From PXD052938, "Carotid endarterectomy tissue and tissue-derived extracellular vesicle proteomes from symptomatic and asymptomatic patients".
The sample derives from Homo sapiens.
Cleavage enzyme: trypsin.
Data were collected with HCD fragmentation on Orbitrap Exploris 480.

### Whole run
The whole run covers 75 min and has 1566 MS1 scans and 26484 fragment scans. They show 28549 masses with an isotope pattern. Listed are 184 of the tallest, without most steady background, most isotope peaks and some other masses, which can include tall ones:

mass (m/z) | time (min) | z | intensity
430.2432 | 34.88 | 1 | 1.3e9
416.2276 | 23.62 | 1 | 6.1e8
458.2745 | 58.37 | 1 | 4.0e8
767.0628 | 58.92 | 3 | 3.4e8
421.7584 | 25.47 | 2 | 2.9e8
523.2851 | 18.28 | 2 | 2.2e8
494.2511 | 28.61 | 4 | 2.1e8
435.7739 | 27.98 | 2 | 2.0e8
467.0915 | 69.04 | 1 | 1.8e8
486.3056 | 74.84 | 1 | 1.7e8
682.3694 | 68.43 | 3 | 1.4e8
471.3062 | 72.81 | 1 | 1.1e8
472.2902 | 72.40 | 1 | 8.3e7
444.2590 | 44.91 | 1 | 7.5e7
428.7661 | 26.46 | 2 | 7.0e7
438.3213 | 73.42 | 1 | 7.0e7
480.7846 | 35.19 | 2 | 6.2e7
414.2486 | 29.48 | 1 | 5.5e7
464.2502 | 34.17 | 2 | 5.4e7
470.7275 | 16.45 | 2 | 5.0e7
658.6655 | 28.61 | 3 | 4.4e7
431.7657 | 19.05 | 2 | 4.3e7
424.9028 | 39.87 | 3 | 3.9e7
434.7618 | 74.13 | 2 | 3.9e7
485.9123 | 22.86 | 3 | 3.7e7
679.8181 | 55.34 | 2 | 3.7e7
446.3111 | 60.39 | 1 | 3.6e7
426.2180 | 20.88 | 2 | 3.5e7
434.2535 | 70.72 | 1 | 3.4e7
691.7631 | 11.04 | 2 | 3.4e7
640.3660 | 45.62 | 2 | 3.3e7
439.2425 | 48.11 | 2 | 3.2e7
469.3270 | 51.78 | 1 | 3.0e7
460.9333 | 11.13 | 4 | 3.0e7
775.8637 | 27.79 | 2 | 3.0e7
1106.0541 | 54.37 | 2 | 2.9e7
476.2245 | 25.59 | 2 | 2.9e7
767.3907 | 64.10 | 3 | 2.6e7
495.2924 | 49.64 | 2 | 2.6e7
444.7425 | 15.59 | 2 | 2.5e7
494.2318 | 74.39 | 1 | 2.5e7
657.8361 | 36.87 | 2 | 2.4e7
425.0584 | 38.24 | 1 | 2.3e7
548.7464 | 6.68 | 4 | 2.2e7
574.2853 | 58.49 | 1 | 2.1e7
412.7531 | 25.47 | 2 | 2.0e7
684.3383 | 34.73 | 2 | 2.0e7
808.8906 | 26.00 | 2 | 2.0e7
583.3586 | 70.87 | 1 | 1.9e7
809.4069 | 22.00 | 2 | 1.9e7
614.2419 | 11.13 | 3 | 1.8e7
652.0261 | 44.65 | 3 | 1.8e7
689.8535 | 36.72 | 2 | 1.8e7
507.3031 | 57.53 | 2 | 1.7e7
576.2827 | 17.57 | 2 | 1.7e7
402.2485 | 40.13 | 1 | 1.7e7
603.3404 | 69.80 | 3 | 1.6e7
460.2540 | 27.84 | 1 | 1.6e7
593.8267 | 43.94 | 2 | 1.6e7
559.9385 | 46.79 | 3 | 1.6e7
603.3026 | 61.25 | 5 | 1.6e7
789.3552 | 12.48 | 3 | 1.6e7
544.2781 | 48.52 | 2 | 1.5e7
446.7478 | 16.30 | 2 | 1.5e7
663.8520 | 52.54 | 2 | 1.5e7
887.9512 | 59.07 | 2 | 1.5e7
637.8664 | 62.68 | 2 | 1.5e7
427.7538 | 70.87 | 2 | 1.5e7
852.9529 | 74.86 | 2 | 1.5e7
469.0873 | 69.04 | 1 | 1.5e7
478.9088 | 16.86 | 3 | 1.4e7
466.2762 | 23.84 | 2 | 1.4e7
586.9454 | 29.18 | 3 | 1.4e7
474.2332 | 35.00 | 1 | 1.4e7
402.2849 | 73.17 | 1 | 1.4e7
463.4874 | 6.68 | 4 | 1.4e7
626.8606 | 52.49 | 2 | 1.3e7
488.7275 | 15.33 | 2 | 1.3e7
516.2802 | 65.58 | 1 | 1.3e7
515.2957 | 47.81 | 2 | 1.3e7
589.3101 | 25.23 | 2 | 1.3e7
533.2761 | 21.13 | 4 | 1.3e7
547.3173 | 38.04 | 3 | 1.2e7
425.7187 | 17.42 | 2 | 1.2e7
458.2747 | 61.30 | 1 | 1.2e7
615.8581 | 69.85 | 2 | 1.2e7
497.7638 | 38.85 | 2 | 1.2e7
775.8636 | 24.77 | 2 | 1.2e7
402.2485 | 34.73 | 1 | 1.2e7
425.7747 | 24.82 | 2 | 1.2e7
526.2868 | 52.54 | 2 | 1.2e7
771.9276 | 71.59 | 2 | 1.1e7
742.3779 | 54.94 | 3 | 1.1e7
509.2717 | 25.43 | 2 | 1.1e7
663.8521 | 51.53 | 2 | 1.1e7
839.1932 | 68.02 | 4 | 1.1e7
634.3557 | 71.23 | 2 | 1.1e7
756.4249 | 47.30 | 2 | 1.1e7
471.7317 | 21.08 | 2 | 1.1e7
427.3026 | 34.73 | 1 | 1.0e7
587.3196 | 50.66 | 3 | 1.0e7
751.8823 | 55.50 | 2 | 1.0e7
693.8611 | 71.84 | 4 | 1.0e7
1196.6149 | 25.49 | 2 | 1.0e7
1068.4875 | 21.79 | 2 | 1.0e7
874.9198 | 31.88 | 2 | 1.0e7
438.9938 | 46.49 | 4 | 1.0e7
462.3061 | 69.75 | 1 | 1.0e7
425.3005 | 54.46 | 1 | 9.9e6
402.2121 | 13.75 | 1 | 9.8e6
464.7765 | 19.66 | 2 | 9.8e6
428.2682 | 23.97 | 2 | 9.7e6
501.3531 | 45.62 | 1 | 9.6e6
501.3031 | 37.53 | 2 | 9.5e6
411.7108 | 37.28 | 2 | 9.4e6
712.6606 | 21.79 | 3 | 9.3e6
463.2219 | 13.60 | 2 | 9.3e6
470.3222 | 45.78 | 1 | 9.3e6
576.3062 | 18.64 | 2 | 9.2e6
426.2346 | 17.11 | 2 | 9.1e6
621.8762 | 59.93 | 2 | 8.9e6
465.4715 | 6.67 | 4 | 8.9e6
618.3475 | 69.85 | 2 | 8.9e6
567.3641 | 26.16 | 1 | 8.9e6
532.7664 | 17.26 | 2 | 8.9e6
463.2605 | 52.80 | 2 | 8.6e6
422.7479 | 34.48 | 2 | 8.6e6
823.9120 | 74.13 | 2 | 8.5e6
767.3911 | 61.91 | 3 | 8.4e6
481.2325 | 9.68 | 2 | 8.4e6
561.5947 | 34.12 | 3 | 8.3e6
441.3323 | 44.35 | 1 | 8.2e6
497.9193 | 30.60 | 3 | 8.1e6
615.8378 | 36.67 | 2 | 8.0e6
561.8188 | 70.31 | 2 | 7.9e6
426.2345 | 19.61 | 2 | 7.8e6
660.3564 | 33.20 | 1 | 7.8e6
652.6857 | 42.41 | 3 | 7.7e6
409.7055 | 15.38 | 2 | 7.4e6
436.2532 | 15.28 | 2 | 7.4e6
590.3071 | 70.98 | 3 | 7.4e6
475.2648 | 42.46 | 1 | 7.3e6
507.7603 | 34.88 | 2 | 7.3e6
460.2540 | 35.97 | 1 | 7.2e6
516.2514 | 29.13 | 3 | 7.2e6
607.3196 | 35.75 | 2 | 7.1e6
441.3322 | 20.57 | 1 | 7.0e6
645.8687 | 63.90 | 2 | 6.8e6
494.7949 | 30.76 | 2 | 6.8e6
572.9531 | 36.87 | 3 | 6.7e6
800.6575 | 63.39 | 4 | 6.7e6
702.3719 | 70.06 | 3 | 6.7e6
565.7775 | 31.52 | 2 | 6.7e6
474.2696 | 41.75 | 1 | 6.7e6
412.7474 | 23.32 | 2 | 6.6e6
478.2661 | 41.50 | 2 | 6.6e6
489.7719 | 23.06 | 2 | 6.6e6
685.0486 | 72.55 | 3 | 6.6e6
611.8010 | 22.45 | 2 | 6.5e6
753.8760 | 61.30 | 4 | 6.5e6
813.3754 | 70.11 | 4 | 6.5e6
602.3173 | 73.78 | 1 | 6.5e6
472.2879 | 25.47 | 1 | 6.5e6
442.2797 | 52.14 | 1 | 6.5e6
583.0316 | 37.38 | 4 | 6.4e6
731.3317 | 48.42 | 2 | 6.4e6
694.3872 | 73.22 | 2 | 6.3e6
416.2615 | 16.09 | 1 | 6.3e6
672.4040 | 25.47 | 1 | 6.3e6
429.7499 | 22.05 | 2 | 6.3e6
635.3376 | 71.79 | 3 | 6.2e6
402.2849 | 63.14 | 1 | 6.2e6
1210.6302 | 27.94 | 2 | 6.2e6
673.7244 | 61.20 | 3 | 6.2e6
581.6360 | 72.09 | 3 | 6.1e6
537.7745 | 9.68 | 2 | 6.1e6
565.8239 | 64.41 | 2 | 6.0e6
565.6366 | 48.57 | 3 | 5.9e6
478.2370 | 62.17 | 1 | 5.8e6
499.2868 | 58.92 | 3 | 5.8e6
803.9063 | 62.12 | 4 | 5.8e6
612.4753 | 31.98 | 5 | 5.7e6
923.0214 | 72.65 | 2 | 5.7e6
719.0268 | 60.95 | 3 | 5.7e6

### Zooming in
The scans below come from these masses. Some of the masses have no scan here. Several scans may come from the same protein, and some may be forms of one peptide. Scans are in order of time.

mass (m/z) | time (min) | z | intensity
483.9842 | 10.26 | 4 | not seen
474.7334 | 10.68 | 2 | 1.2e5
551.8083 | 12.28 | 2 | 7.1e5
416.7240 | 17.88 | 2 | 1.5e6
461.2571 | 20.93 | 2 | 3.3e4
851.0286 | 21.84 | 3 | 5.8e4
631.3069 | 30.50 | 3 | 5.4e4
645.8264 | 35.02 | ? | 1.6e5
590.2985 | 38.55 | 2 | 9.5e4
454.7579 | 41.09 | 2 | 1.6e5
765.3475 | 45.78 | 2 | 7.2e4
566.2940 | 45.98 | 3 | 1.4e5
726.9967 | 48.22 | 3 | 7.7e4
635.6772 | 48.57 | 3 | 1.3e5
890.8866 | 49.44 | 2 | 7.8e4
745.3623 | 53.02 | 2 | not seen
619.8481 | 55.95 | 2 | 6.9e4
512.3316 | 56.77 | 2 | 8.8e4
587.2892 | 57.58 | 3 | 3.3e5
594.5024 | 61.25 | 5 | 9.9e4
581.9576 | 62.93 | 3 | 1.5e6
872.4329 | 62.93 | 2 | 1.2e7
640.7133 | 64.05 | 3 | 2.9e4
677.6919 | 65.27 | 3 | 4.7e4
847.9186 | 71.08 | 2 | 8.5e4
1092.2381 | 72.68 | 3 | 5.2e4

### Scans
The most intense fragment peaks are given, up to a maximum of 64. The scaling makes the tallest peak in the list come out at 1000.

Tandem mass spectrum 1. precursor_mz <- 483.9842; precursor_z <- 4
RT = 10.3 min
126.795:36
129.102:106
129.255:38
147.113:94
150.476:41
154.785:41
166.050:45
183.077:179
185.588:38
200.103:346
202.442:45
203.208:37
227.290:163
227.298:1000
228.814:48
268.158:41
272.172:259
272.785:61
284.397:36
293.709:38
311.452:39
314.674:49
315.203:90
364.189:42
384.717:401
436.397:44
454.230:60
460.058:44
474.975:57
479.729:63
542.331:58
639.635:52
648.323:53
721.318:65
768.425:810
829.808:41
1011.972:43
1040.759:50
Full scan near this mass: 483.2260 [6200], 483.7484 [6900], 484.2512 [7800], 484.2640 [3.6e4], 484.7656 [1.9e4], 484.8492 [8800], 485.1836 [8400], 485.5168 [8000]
Interpretation: none found

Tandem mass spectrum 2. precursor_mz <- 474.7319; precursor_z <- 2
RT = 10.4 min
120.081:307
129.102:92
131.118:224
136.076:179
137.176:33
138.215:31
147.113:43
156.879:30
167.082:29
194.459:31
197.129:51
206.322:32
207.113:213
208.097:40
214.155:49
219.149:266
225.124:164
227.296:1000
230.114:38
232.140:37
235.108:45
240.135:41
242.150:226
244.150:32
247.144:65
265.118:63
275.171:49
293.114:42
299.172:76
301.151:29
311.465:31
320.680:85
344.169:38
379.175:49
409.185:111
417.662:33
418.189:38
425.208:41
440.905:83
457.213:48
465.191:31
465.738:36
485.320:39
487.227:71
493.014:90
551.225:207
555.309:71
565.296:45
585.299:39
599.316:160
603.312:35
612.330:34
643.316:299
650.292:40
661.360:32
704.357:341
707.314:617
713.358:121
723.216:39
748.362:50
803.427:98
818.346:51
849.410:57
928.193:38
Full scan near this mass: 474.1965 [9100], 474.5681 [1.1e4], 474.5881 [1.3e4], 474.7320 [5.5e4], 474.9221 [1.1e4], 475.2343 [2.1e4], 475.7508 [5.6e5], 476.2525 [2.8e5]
Interpretation: LQGVGDM(ox)GR
Match confidence: 99%
Labelled peaks:
| m/z | ion |
|---|---|
| 214.155 | a2 |
| 225.124 | b2-NH3 |
| 232.140 | y2 |
| 242.150 | b2 |
| 299.172 | b3 |
| 379.175 | y3 |
| 409.185 | y8-H2O^2+ |
| 418.189 | y8^2+ |
| 487.227 | y5-CH4SO |
| 551.225 | y5 |
| 643.316 | y7-CH4SO |
| 650.292 | y6 |
| 707.314 | y7 |
| 818.346 | y8-NH3 |

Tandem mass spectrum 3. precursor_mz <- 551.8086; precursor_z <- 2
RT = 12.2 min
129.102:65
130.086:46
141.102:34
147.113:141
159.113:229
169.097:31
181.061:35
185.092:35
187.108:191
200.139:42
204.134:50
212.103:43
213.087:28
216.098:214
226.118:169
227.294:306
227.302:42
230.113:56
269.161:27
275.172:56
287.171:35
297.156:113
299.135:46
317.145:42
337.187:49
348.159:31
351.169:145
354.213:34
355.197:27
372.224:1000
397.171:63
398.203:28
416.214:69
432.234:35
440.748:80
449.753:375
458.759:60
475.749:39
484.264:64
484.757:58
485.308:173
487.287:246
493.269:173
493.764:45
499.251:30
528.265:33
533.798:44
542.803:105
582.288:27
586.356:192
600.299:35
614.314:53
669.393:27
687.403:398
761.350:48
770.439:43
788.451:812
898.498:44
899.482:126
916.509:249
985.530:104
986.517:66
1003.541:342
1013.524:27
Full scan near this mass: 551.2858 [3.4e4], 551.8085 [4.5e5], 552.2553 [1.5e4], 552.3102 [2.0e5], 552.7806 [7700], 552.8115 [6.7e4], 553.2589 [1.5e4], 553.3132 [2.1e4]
Interpretation: VSQTTTLPQK
Match confidence: 99%
Labelled peaks:
| m/z | ion |
|---|---|
| 129.102 | y1-H2O |
| 130.086 | y1-NH3 |
| 147.113 | y1 |
| 159.113 | a2 |
| 169.097 | b2-H2O |
| 187.108 | b2 |
| 212.103 | int. QT-H2O |
| 216.098 | int. SQ |
| 226.118 | int. PQ |
| 230.113 | int. QT |
| 275.172 | y2 |
| 287.171 | a3 |
| 297.156 | b3-H2O |
| 299.135 | int. SQT-H2O |
| 317.145 | int. SQT |
| 354.213 | y3-H2O |
| 355.197 | y3-NH3 |
| 372.224 | y3 |
| 398.203 | b4-H2O |
| 416.214 | b4 |
| 449.753 | y8-H2O^2+ |
| 458.759 | y8^2+ |
| 485.308 | y4 |
| 493.269 | y9-H2O^2+ |
| 493.764 | y9-NH3^2+ |
| 499.251 | b5-H2O |
| 542.803 | p-H2O^2+ |
| 586.356 | y5 |
| 600.299 | b6-H2O |
| 669.393 | y6-H2O |
| 687.403 | y6 |
| 770.439 | y7-H2O |
| 788.451 | y7 |
| 898.498 | y8-H2O |
| 899.482 | y8-NH3 |
| 916.509 | y8 |
| 985.530 | y9-H2O |
| 986.517 | y9-NH3 |
| 1003.541 | y9 |

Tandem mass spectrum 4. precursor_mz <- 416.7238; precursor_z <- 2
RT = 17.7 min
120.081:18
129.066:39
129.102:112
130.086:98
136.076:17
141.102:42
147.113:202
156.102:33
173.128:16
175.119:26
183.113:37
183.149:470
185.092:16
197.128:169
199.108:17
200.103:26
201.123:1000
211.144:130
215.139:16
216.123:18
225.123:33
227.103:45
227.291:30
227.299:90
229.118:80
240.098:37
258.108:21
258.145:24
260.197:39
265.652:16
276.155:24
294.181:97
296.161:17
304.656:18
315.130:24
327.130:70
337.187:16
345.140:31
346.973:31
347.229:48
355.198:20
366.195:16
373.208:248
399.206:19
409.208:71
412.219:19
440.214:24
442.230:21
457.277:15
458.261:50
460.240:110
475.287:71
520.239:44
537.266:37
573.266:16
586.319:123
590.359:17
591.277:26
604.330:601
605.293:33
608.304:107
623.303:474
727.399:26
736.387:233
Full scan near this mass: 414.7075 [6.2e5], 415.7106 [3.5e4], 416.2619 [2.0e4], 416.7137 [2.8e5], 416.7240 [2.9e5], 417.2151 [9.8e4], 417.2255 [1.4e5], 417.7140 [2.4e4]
Interpretation: DIEQSIK
Match confidence: 99%
Labelled peaks:
| m/z | ion |
|---|---|
| 129.102 | y1-H2O |
| 130.086 | y1-NH3 |
| 147.113 | y1 |
| 201.123 | a2 |
| 229.118 | b2 |
| 240.098 | int. EQ-H2O |
| 258.108 | int. EQ |
| 260.197 | y2 |
| 327.130 | int. EQS-H2O |
| 345.140 | int. EQS |
| 347.229 | y3 |
| 457.277 | y4-H2O |
| 458.261 | y4-NH3 |
| 475.287 | y4 |
| 586.319 | y5-H2O |
| 604.330 | y5 |

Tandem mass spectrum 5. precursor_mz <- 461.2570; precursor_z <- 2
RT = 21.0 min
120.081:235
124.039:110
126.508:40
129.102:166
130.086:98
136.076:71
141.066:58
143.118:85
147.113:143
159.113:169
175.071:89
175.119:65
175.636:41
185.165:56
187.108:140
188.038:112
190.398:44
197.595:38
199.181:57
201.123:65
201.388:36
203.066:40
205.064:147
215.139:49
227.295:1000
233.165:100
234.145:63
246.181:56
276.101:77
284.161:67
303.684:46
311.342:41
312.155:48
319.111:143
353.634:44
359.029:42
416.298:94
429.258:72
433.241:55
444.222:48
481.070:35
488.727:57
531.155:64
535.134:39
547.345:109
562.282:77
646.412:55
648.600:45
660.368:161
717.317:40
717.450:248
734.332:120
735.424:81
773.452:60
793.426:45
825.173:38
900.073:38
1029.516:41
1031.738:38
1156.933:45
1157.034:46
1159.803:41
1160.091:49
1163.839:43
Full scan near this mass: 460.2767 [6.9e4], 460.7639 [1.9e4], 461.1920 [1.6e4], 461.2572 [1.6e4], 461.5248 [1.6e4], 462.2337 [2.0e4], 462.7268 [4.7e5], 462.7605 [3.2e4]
Interpretation: GM(ox)AVTISVK
Match confidence: 99%
Labelled peaks:
| m/z | ion |
|---|---|
| 129.102 | y1-H2O |
| 130.086 | y1-NH3 |
| 141.066 | b2-CH4SO |
| 147.113 | y1 |
| 205.064 | b2 |
| 215.139 | y4-NH3^2+ |
| 246.181 | y2 |
| 276.101 | b3 |
| 429.258 | p-CH4SO^2+ |
| 547.345 | y5 |
| 646.412 | y6 |
| 717.450 | y7 |

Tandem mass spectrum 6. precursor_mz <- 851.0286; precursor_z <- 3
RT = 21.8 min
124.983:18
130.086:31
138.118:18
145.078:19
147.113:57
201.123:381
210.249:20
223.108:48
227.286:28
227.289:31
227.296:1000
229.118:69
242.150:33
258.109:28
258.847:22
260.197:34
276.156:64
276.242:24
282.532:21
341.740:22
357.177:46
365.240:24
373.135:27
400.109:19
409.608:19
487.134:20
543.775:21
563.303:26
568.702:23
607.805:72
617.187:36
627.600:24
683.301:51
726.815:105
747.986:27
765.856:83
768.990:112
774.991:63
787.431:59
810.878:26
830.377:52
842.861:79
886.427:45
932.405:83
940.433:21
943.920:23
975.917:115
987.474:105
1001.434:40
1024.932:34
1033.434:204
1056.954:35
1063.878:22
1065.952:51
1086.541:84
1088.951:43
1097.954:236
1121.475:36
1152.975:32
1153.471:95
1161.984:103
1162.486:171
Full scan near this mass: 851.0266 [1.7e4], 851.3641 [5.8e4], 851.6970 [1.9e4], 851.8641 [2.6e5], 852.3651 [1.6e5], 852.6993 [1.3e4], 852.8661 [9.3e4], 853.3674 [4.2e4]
Interpretation: DIQEDSGM(ox)EPRNEEEGNSEEIK
Match confidence: 90%
Labelled peaks:
| m/z | ion |
|---|---|
| 130.086 | y1-NH3 |
| 147.113 | y1 |
| 201.123 | a2 |
| 229.118 | b2 |
| 260.197 | y2 |
| 357.177 | b3 |
| 373.135 | int. QED |
| 765.856 | y13^2+ |
| 774.991 | y20^3+ |
| 830.377 | y14^2+ |
| 932.405 | y16^2+ |
| 943.920 | y17-CH4SO^2+ |
| 975.917 | y17^2+ |
| 1001.434 | y18-CH4SO^2+ |
| 1033.434 | y18^2+ |
| 1065.952 | y19-CH4SO^2+ |
| 1088.951 | y19-H2O^2+ |
| 1097.954 | y19^2+ |
| 1152.975 | y20-H2O^2+ |
| 1153.471 | y20-NH3^2+ |
| 1161.984 | y20^2+ |
| 1162.486 | y20^2+ iso1 |

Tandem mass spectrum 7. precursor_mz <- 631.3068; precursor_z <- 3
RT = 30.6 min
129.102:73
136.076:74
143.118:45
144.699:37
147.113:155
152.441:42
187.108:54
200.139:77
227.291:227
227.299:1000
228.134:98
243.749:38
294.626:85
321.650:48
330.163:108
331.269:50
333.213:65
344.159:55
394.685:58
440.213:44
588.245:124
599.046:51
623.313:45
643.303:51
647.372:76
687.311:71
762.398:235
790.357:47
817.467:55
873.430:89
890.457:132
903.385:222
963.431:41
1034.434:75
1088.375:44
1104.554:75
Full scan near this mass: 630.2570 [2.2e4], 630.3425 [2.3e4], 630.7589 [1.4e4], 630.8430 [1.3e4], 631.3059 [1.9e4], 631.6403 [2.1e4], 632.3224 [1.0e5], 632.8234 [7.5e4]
Interpretation: PSQM(ox)QVTDVQDNSISVK
Match confidence: 80%
Next best: P(ox)SQMQVTDVQDNSISVK - 15%
These differ only in where the modification sits.
Labelled peaks (top candidate):
| m/z | ion |
|---|---|
| 129.102 | y1-H2O |
| 147.113 | y1 |
| 333.213 | y3 |
| 588.245 | b5 |
| 623.313 | b6-CH4SO |
| 647.372 | y6 |
| 687.311 | b6 |
| 762.398 | y7 |
| 873.430 | y8-NH3 |
| 890.457 | y8 |
| 903.385 | b8 |
| 1104.554 | y10 |

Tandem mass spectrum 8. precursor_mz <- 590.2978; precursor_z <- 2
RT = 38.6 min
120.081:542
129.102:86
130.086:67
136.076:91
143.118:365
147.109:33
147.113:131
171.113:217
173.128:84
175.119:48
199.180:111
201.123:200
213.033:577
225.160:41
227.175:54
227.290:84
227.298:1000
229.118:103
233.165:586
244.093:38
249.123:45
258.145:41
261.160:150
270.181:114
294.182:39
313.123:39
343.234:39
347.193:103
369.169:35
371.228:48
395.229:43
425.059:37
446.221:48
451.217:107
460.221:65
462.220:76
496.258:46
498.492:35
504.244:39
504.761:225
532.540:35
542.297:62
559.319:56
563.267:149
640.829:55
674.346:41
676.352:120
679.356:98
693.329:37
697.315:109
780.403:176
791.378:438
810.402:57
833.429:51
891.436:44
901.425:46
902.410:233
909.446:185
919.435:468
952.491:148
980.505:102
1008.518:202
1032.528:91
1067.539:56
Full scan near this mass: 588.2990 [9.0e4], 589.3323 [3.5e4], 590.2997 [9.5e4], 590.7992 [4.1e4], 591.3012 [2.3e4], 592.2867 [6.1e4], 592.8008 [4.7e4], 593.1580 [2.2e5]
Interpretation: FLQDITDAEK
Match confidence: 99%
Labelled peaks:
| m/z | ion |
|---|---|
| 120.081 | Imm-F |
| 129.102 | y1-H2O |
| 130.086 | y1-NH3 |
| 147.113 | y1 |
| 233.165 | a2 |
| 258.145 | y2-H2O |
| 261.160 | b2 |
| 347.193 | y3 |
| 451.217 | y8-H2O^2+ |
| 460.221 | y8^2+ |
| 462.220 | y4 |
| 504.244 | b4 |
| 563.267 | y5 |
| 676.352 | y6 |
| 791.378 | y7 |
| 901.425 | y8-H2O |
| 902.410 | y8-NH3 |
| 919.435 | y8 |
| 1032.528 | y9 |

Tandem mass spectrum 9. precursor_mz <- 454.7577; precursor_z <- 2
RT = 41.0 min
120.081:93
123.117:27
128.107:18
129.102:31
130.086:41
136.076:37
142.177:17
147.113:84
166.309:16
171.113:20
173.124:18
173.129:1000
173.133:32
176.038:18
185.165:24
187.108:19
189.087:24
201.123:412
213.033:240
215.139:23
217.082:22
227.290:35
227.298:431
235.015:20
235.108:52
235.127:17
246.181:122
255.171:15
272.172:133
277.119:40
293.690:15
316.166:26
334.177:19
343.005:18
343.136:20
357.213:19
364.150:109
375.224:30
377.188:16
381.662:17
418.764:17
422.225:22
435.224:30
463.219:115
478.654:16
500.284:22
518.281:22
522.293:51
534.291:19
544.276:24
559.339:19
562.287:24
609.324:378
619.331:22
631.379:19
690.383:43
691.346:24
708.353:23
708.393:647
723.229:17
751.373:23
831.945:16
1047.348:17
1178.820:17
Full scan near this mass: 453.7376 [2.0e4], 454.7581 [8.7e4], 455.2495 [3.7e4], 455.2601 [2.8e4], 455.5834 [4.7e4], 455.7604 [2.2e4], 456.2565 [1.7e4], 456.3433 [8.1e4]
Interpretation: SLVSFEVK
Match confidence: 99%
Labelled peaks:
| m/z | ion |
|---|---|
| 120.081 | Imm-F |
| 129.102 | y1-H2O |
| 130.086 | y1-NH3 |
| 147.113 | y1 |
| 173.129 | a2 |
| 187.108 | int. VS |
| 201.123 | b2 |
| 235.108 | int. SF |
| 246.181 | y2 |
| 277.119 | int. FE |
| 316.166 | int. VSF-H2O |
| 334.177 | int. VSF |
| 357.213 | y3-H2O |
| 364.150 | int. SFE |
| 375.224 | y3 |
| 463.219 | int. VSFE |
| 522.293 | y4 |
| 534.291 | b5 |
| 609.324 | y5 |
| 690.383 | y6-H2O |
| 708.393 | y6 |

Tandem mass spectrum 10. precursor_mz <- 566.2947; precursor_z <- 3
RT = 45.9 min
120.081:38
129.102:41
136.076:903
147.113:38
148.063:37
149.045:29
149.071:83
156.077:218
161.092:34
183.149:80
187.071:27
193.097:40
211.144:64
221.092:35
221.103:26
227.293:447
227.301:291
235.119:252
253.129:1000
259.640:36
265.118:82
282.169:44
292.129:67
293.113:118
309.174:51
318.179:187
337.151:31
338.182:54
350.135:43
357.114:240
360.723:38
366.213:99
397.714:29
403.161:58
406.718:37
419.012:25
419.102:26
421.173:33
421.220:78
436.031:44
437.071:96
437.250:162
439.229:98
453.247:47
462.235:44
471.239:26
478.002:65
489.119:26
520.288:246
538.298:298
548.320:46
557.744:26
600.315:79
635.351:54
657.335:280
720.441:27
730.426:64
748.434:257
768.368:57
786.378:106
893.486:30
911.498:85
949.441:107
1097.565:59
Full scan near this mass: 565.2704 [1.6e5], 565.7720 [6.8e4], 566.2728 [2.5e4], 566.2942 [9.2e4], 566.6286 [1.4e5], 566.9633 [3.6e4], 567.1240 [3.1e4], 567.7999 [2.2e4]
Interpretation: no reliable match

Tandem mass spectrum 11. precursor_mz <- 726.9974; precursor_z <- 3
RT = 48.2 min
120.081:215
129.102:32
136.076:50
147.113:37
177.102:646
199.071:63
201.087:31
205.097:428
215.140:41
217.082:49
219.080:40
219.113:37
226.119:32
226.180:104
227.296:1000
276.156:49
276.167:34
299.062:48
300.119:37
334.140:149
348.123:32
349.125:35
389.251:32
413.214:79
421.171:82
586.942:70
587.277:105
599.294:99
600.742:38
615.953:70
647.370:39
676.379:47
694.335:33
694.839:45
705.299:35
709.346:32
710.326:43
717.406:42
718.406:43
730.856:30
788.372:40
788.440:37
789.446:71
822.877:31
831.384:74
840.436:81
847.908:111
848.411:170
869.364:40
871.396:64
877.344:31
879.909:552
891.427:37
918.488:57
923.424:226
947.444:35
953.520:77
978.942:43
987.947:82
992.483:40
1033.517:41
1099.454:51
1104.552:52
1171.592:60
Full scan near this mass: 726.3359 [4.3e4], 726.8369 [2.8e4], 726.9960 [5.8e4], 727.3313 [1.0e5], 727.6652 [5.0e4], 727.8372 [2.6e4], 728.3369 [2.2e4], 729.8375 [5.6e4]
Interpretation: GFESPSDNSSAM(ox)LLQWHEK
Match confidence: 99%
Labelled peaks:
| m/z | ion |
|---|---|
| 120.081 | Imm-F |
| 129.102 | y1-H2O |
| 147.113 | y1 |
| 177.102 | a2 |
| 199.071 | int. ES-H2O |
| 205.097 | b2 |
| 217.082 | int. ES |
| 219.080 | int. AM(ox) |
| 276.156 | y2 |
| 300.119 | int. PSD |
| 334.140 | b3 |
| 413.214 | y3 |
| 421.171 | b4 |
| 599.294 | y4 |
| 615.953 | y16^3+ |
| 709.346 | y5-H2O |
| 710.326 | y5-NH3 |
| 822.877 | y14-NH3^2+ |
| 831.384 | y14^2+ |
| 840.436 | y6 |
| 847.908 | y15-CH4SO^2+ |
| 848.411 | y15-CH4SO^2+ iso1 |
| 871.396 | y15-NH3^2+ |
| 879.909 | y15^2+ |
| 891.427 | y16-CH4SO^2+ |
| 923.424 | y16^2+ |
| 953.520 | y7 |
| 978.942 | y17-H2O^2+ |
| 987.947 | y17^2+ |
| 1171.592 | y9 |

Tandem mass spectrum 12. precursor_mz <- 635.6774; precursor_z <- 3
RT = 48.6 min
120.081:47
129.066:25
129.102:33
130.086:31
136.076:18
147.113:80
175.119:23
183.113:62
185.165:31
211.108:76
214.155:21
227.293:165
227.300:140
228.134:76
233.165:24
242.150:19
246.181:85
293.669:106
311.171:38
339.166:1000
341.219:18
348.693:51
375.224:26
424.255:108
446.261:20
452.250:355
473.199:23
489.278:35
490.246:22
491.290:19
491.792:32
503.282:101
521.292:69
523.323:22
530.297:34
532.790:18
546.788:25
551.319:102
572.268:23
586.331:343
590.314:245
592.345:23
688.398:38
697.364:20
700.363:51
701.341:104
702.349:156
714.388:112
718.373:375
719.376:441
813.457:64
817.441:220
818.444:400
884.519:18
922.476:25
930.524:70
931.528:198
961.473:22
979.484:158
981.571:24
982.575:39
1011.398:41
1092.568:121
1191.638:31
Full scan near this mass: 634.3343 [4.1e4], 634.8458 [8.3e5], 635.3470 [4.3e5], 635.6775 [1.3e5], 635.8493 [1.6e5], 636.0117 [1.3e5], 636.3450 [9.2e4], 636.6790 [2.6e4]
Interpretation: VAPGAHSQVQLVQSGAEVK
Match confidence: 98%
Labelled peaks:
| m/z | ion |
|---|---|
| 129.102 | y1-H2O |
| 130.086 | y1-NH3 |
| 147.113 | y1 |
| 246.181 | y2 |
| 341.219 | int. VQL |
| 375.224 | y3 |
| 446.261 | y4 |
| 503.282 | y5 |
| 590.314 | y6 |
| 700.363 | y7-H2O |
| 701.341 | y7-NH3 |
| 718.373 | y7 |
| 817.441 | y8 |
| 930.524 | y9 |

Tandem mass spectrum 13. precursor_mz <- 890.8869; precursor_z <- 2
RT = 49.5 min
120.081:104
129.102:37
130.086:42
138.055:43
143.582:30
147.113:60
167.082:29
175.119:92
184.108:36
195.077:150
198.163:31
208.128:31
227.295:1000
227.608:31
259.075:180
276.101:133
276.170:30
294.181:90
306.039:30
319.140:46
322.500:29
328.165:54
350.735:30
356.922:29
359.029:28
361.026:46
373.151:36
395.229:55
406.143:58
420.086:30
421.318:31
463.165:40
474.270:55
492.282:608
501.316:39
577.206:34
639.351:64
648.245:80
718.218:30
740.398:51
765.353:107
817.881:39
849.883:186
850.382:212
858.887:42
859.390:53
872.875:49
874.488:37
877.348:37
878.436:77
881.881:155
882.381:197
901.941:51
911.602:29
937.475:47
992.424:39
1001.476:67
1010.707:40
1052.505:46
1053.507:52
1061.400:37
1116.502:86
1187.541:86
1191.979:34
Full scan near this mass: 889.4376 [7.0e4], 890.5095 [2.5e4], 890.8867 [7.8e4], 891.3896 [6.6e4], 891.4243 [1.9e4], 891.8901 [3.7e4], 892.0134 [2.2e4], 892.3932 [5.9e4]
Interpretation: QM(ox)FGNADM(ox)NTFPTFK
Match confidence: 99%
Labelled peaks:
| m/z | ion |
|---|---|
| 120.081 | Imm-F |
| 129.102 | y1-H2O |
| 130.086 | y1-NH3 |
| 147.113 | y1 |
| 259.075 | b2-NH3 |
| 276.101 | b2 |
| 276.170 | y2-H2O |
| 294.181 | y2 |
| 319.140 | int. FGN |
| 395.229 | y3 |
| 406.143 | b3-NH3 |
| 463.165 | b4-NH3 |
| 474.270 | y4-H2O |
| 492.282 | y4 |
| 577.206 | b5-NH3 |
| 639.351 | y5 |
| 648.245 | b6-NH3 |
| 740.398 | y6 |
| 858.887 | p-CH4SO^2+ |
| 859.390 | p-CH4SO^2+ iso1 |
| 881.881 | p-H2O^2+ |
| 882.381 | p-NH3^2+ |
| 937.475 | y8-CH4SO |
| 1001.476 | y8 |
| 1052.505 | y9-CH4SO |
| 1053.507 | y9-CH4SO iso1 |
| 1116.502 | y9 |
| 1187.541 | y10 |

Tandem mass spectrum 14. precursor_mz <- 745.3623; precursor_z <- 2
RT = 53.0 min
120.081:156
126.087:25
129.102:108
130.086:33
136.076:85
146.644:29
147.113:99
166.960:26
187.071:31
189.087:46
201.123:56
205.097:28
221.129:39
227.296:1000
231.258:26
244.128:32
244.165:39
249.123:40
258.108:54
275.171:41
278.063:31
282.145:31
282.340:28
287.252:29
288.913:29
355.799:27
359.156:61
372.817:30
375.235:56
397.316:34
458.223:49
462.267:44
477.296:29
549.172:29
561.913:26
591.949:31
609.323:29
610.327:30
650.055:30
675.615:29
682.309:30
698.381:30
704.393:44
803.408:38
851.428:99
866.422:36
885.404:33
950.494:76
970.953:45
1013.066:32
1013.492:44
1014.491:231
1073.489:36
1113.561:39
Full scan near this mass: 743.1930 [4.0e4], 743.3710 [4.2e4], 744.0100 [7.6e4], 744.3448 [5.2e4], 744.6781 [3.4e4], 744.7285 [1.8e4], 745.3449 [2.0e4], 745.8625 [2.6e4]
Interpretation: STSTVYM(ox)ELSSLR
Match confidence: 99%
Labelled peaks:
| m/z | ion |
|---|---|
| 136.076 | Imm-Y |
| 189.087 | b2 |
| 258.108 | b3-H2O |
| 359.156 | b4-H2O |
| 375.235 | y3 |
| 458.223 | b5-H2O |
| 462.267 | y4 |
| 704.393 | y6 |
| 851.428 | y7 |
| 950.494 | y8-CH4SO |
| 1014.491 | y8 |
| 1113.561 | y9 |

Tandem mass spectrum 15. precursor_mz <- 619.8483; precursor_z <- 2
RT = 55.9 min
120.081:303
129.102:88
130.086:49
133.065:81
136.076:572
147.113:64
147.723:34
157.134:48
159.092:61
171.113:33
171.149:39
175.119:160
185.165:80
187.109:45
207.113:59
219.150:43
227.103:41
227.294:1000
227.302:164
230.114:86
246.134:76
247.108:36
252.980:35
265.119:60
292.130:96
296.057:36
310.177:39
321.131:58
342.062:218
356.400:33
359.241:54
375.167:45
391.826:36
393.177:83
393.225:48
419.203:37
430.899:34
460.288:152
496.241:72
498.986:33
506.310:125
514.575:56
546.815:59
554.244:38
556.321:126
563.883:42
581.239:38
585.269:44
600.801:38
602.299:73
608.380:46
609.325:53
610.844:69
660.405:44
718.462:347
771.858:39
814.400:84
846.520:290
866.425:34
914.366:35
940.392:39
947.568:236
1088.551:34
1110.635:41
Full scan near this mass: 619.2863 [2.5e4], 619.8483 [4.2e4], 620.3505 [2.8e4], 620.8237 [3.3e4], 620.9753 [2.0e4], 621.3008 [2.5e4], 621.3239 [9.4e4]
Interpretation: GAYTQVIFLAR
Match confidence: 99%
Labelled peaks:
| m/z | ion |
|---|---|
| 120.081 | Imm-F |
| 136.076 | Imm-Y |
| 175.119 | y1 |
| 230.114 | int. TQ |
| 247.108 | int. YT-H2O |
| 265.119 | int. YT |
| 292.130 | b3 |
| 359.241 | y3 |
| 375.167 | b4-H2O |
| 393.177 | b4 |
| 506.310 | y4 |
| 546.815 | y9-H2O^2+ |
| 602.299 | b6-H2O |
| 610.844 | p-H2O^2+ |
| 718.462 | y6 |
| 846.520 | y7 |
| 947.568 | y8 |
| 1110.635 | y9 |

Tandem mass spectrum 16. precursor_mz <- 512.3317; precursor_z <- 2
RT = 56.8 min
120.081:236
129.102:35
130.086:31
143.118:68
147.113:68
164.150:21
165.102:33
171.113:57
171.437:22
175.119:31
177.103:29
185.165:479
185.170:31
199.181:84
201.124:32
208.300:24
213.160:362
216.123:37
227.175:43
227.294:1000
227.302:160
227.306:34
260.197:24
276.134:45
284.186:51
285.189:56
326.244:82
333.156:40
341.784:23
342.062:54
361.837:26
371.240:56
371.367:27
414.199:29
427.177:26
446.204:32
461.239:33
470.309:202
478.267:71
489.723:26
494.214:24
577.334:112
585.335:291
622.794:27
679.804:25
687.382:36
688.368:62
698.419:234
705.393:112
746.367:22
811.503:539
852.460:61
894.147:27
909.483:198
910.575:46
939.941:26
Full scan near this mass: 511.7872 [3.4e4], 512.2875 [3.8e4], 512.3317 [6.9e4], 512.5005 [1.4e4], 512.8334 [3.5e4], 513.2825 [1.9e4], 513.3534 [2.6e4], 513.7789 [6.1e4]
Interpretation: IVLLDVPVR
Match confidence: 99%
Labelled peaks:
| m/z | ion |
|---|---|
| 175.119 | y1 |
| 185.165 | a2 |
| 199.181 | int. LL-CO |
| 213.160 | b2 |
| 227.175 | int. LL |
| 326.244 | b3 |
| 371.240 | y3 |
| 470.309 | y4 |
| 585.335 | y5 |
| 698.419 | y6 |
| 811.503 | y7 |
| 910.575 | y8 |

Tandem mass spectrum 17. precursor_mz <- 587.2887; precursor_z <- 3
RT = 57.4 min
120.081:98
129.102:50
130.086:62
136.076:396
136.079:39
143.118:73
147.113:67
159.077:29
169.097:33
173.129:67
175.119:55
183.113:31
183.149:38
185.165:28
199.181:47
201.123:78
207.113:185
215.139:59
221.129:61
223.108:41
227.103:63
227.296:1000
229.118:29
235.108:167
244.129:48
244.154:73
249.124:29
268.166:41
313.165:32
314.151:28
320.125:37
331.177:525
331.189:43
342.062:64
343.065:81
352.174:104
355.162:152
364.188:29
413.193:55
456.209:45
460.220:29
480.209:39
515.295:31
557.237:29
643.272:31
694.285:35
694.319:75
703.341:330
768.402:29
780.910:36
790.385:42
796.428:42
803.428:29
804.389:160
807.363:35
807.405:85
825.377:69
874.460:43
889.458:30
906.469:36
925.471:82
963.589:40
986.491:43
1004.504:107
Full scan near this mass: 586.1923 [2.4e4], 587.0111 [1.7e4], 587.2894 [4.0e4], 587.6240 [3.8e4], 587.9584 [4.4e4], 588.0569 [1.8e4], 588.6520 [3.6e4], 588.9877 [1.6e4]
Interpretation: YAASSYLSLTPEQW(ox)K
Match confidence: 70%
Labelled peaks:
| m/z | ion |
|---|---|
| 129.102 | y1-H2O |
| 130.086 | y1-NH3 |
| 136.076 | Imm-Y |
| 147.113 | y1 |
| 207.113 | a2 |
| 235.108 | b2 |
| 331.177 | y2-H2O |
| 352.174 | y5^2+ |
| 355.162 | int. PEQ |
| 364.188 | int. SYL |
| 456.209 | int. TPEQ |
| 460.220 | y3-NH3 |
| 480.209 | b5 |
| 557.237 | int. PEQW(ox) |
| 643.272 | b6 |
| 703.341 | y5 |
| 790.385 | y14-NH3^2+ |
| 804.389 | y6 |
| 825.377 | b8-H2O |
| 986.491 | y8-H2O |
| 1004.504 | y8 |

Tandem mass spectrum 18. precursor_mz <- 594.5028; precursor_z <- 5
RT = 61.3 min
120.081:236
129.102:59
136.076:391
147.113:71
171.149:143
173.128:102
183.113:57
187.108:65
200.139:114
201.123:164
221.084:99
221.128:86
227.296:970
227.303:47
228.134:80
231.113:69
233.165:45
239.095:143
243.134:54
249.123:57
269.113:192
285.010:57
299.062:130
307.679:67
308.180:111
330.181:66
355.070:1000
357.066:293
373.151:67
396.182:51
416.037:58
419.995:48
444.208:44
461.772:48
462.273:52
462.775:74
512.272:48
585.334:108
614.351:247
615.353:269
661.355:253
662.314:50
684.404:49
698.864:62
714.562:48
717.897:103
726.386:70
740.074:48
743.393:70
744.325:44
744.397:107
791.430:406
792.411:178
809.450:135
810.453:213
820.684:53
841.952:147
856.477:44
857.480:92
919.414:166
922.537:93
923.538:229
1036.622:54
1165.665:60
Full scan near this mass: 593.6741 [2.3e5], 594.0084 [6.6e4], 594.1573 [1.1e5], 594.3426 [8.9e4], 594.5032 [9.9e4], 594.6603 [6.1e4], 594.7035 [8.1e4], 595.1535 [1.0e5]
Interpretation: no peptide assigned
Part of the spectrum fits: EIRPALELLEPIEQK (3+, m/z 593.34): y1 147.113, b2 243.134, y5 614.351, y6 743.393, b7 809.450, y7 856.477, b8 922.537

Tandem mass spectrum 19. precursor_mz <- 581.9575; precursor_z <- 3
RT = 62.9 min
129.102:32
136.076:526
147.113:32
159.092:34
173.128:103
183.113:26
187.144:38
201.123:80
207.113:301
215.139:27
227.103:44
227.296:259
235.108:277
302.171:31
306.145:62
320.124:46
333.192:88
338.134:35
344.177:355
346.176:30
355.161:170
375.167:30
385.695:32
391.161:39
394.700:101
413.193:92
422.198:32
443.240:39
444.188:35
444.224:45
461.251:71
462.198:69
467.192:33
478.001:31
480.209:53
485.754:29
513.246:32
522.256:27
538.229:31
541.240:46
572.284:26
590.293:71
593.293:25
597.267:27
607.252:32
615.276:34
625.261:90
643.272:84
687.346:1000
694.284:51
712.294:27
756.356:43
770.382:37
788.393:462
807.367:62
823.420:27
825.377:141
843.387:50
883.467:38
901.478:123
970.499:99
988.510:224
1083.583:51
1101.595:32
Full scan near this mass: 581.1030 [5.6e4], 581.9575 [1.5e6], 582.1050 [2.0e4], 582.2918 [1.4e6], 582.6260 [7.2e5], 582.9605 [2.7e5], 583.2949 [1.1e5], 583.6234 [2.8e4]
Interpretation: YAASSYLSLTPEQWK
Match confidence: 99%
Labelled peaks:
| m/z | ion |
|---|---|
| 129.102 | y1-H2O |
| 136.076 | Imm-Y |
| 147.113 | y1 |
| 159.092 | Imm-W |
| 173.128 | int. LS-CO |
| 183.113 | int. LS-H2O |
| 187.144 | int. LT-CO |
| 201.123 | int. LS |
| 207.113 | a2 |
| 215.139 | int. LT |
| 227.103 | int. PE |
| 235.108 | b2 |
| 302.171 | int. SLT |
| 306.145 | b3 |
| 320.124 | int. SSY-H2O |
| 333.192 | y2 |
| 338.134 | int. SSY |
| 344.177 | y5^2+ |
| 355.161 | int. PEQ |
| 375.167 | b4-H2O |
| 385.695 | y6-H2O^2+ |
| 394.700 | y6^2+ |
| 443.240 | y3-H2O |
| 444.188 | int. EQW |
| 444.224 | y3-NH3 |
| 461.251 | y3 |
| 462.198 | b5-H2O |
| 480.209 | b5 |
| 485.754 | y8-H2O^2+ |
| 541.240 | int. PEQW |
| 572.284 | y4-H2O |
| 590.293 | y4 |
| 615.276 | a6 |
| 625.261 | b6-H2O |
| 643.272 | b6 |
| 687.346 | y5 |
| 756.356 | b7 |
| 770.382 | y6-H2O |
| 788.393 | y6 |
| 825.377 | b8-H2O |
| 843.387 | b8 |
| 883.467 | y7-H2O |
| 901.478 | y7 |
| 970.499 | y8-H2O |
| 988.510 | y8 |
| 1083.583 | y9-H2O |
| 1101.595 | y9 |

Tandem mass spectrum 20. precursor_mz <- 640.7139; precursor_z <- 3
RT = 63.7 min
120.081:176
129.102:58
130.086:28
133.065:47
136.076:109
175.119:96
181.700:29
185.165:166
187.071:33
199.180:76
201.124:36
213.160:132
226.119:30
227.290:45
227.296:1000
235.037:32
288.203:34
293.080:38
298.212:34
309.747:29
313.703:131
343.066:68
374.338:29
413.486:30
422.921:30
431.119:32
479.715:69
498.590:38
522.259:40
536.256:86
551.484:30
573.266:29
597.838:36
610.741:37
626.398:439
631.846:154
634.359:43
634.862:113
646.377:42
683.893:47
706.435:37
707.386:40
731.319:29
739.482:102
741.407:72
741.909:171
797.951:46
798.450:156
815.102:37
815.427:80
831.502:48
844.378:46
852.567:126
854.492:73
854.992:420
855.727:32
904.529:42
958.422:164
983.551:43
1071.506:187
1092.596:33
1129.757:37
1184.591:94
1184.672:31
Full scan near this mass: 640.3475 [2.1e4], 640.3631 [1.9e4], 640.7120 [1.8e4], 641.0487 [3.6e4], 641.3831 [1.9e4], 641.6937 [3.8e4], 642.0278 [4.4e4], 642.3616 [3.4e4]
Interpretation: IVLLDVPVRAEAQVELR
Match confidence: 90%
Labelled peaks:
| m/z | ion |
|---|---|
| 175.119 | y1 |
| 185.165 | a2 |
| 213.160 | b2 |
| 288.203 | y2 |
| 634.359 | y11^2+ |
| 683.893 | y12^2+ |
| 741.407 | y13^2+ |
| 797.951 | y14^2+ |
| 854.492 | y15^2+ |
Likely also present: DATSRPTDNILIPQLIR (3+, m/z 641.69): b2 187.071, y5 626.398, y6 739.482, b8 844.378, y7 852.567, b9 958.422, b10 1071.506, b11 1184.591

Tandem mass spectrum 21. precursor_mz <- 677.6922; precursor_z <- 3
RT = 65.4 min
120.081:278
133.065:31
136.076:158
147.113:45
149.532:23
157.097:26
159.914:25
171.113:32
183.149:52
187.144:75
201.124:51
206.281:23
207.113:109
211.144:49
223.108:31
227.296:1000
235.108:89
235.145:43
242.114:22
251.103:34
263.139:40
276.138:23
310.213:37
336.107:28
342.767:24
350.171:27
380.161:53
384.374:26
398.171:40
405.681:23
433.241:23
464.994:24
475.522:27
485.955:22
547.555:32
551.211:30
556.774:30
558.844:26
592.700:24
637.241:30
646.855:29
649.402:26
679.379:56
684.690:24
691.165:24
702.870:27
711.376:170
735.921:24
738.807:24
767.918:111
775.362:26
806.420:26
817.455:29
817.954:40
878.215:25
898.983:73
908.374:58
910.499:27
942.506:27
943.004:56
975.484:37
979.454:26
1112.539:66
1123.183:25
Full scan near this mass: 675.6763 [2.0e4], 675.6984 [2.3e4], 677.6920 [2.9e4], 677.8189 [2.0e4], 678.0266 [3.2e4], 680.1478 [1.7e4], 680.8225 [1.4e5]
Interpretation: FSYVLPLVHSLEPTM(ox)GPK
Match confidence: 99%
Labelled peaks:
| m/z | ion |
|---|---|
| 120.081 | Imm-F |
| 136.076 | Imm-Y |
| 147.113 | y1 |
| 207.113 | a2 |
| 235.108 | b2 |
| 310.213 | int. VLP |
| 350.171 | int. SYV |
| 380.161 | b3-H2O |
| 398.171 | b3 |
| 556.774 | y10^2+ |
| 679.379 | y13-CH4SO^2+ |
| 711.376 | y13^2+ |
| 735.921 | y14-CH4SO^2+ |
| 767.918 | y14^2+ |
| 775.362 | y7 |
| 817.455 | y15^2+ |
| 817.954 | y15^2+ iso1 |
| 898.983 | y16^2+ |
| 910.499 | y17-CH4SO^2+ |
| 942.506 | y17^2+ |
| 943.004 | y17^2+ iso1 |
| 975.484 | y9 |
| 1112.539 | y10 |

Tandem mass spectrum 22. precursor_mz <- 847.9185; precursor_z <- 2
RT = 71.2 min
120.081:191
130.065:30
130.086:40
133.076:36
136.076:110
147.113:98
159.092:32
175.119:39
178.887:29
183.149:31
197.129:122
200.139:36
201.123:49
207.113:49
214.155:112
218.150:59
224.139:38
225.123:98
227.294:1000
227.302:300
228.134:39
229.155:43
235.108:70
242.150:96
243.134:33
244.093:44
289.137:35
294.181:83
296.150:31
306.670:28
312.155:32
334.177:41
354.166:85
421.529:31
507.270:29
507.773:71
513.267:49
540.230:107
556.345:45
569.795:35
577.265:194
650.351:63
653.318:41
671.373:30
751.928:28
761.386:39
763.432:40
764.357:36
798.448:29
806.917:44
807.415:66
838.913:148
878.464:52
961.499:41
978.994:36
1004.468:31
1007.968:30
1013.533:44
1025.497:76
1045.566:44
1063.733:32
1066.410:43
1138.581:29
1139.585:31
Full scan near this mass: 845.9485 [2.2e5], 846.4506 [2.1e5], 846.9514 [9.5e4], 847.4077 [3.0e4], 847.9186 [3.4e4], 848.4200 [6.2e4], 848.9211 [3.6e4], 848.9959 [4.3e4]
Interpretation: QLEADIM(ox)DINEIFK
Match confidence: 99%
Labelled peaks:
| m/z | ion |
|---|---|
| 120.081 | Imm-F |
| 130.086 | y1-NH3 |
| 147.113 | y1 |
| 214.155 | a2 |
| 224.139 | b2-H2O |
| 225.123 | b2-NH3 |
| 242.150 | b2 |
| 294.181 | y2 |
| 354.166 | b3-NH3 |
| 540.230 | b5-NH3 |
| 569.795 | y9^2+ |
| 650.351 | y5 |
| 653.318 | b6-NH3 |
| 763.432 | y6 |
| 838.913 | p-H2O^2+ |
| 878.464 | y7 |
| 961.499 | y8-CH4SO |
| 1025.497 | y8 |
| 1138.581 | y9 |
| 1139.585 | y9 iso1 |

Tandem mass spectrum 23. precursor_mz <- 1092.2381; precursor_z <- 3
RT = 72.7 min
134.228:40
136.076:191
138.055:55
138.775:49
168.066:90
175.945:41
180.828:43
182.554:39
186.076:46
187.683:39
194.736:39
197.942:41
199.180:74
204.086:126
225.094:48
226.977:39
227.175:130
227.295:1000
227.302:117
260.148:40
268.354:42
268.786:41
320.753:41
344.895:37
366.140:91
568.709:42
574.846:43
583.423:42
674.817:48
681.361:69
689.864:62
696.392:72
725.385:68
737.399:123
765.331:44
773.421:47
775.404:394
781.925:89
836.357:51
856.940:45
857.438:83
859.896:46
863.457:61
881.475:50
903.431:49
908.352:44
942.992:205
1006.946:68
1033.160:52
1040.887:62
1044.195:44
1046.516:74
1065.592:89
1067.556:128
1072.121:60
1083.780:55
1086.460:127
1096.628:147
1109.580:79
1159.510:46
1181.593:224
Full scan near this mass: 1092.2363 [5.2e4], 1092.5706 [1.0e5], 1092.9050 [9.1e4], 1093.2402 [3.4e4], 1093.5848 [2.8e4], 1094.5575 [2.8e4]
Interpretation: LLLSEVDSHPLSSLAYPTAVNWNAYATTIK
Match confidence: 90%
Labelled peaks:
| m/z | ion |
|---|---|
| 136.076 | Imm-Y |
| 199.180 | a2 |
| 227.175 | b2 |
| 689.864 | b13^2+ |
| 696.392 | y6 |
| 737.399 | b14-H2O^2+ |
| 775.404 | y14^2+ |
| 781.925 | b15^2+ |
| 856.940 | y15^2+ |
| 857.438 | y15^2+ iso1 |
| 863.457 | b16^2+ |
| 881.475 | y8 |
| 1067.556 | y9 |
| 1181.593 | y10 |

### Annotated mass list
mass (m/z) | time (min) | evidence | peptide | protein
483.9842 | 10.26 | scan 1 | unknown | -
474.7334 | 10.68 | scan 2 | LQGVGDM(ox)GR | SAA4
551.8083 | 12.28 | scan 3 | VSQTTTLPQK | PTGIS
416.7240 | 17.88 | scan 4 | DIEQSIK | ANXA4
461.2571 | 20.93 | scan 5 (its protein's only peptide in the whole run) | GM(ox)AVTISVK | IL18 (rests on one peptide)
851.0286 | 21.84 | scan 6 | DIQEDSGM(ox)EPRNEEEGNSEEIK | ZMPSTE24
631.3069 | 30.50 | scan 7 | PSQM(ox)QVTDVQDNSISVK (site uncertain) | FN1
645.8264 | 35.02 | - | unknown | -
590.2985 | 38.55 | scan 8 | FLQDITDAEK | CLEC5A
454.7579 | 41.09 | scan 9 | SLVSFEVK | ITGA8
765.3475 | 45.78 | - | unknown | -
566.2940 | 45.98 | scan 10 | unknown | -
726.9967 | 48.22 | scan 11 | GFESPSDNSSAM(ox)LLQWHEK | ARPC5
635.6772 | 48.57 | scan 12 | VAPGAHSQVQLVQSGAEVK | IGHV1-46
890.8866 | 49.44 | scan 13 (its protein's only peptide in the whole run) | QM(ox)FGNADM(ox)NTFPTFK | ATP5PF (rests on one peptide)
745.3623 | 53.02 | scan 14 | STSTVYM(ox)ELSSLR | IGHV1-46
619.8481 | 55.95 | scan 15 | GAYTQVIFLAR | GAA
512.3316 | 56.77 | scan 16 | IVLLDVPVR | ITGA2B
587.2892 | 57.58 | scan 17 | YAASSYLSLTPEQW(ox)K (uncertain) | IGLC2 (or a close relative), if the peptide is right
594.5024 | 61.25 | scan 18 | unknown | -
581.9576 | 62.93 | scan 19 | YAASSYLSLTPEQWK | IGLC2 (or a close relative)
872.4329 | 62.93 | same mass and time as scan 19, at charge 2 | YAASSYLSLTPEQWK | IGLC2 (or a close relative)
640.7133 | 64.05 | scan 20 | IVLLDVPVRAEAQVELR | ITGA2B
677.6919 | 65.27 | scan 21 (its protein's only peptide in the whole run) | FSYVLPLVHSLEPTM(ox)GPK | PLXND1 (rests on one peptide)
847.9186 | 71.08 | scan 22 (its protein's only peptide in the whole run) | QLEADIM(ox)DINEIFK | STX7 (rests on one peptide)
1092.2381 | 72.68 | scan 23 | LLLSEVDSHPLSSLAYPTAVNWNAYATTIK | VNN2

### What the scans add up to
- Scans 12 and 14: 2 peptides of Immunoglobulin heavy variable 1-46 (IGHV1-46, P01743). These scans cover residues 13-31 and 94-106 of its 117 residues.
- Scans 16 and 20: 2 peptides of Integrin alpha-IIb (ITGA2B, P08514). These scans cover residues 766-782 of its 1039 residues.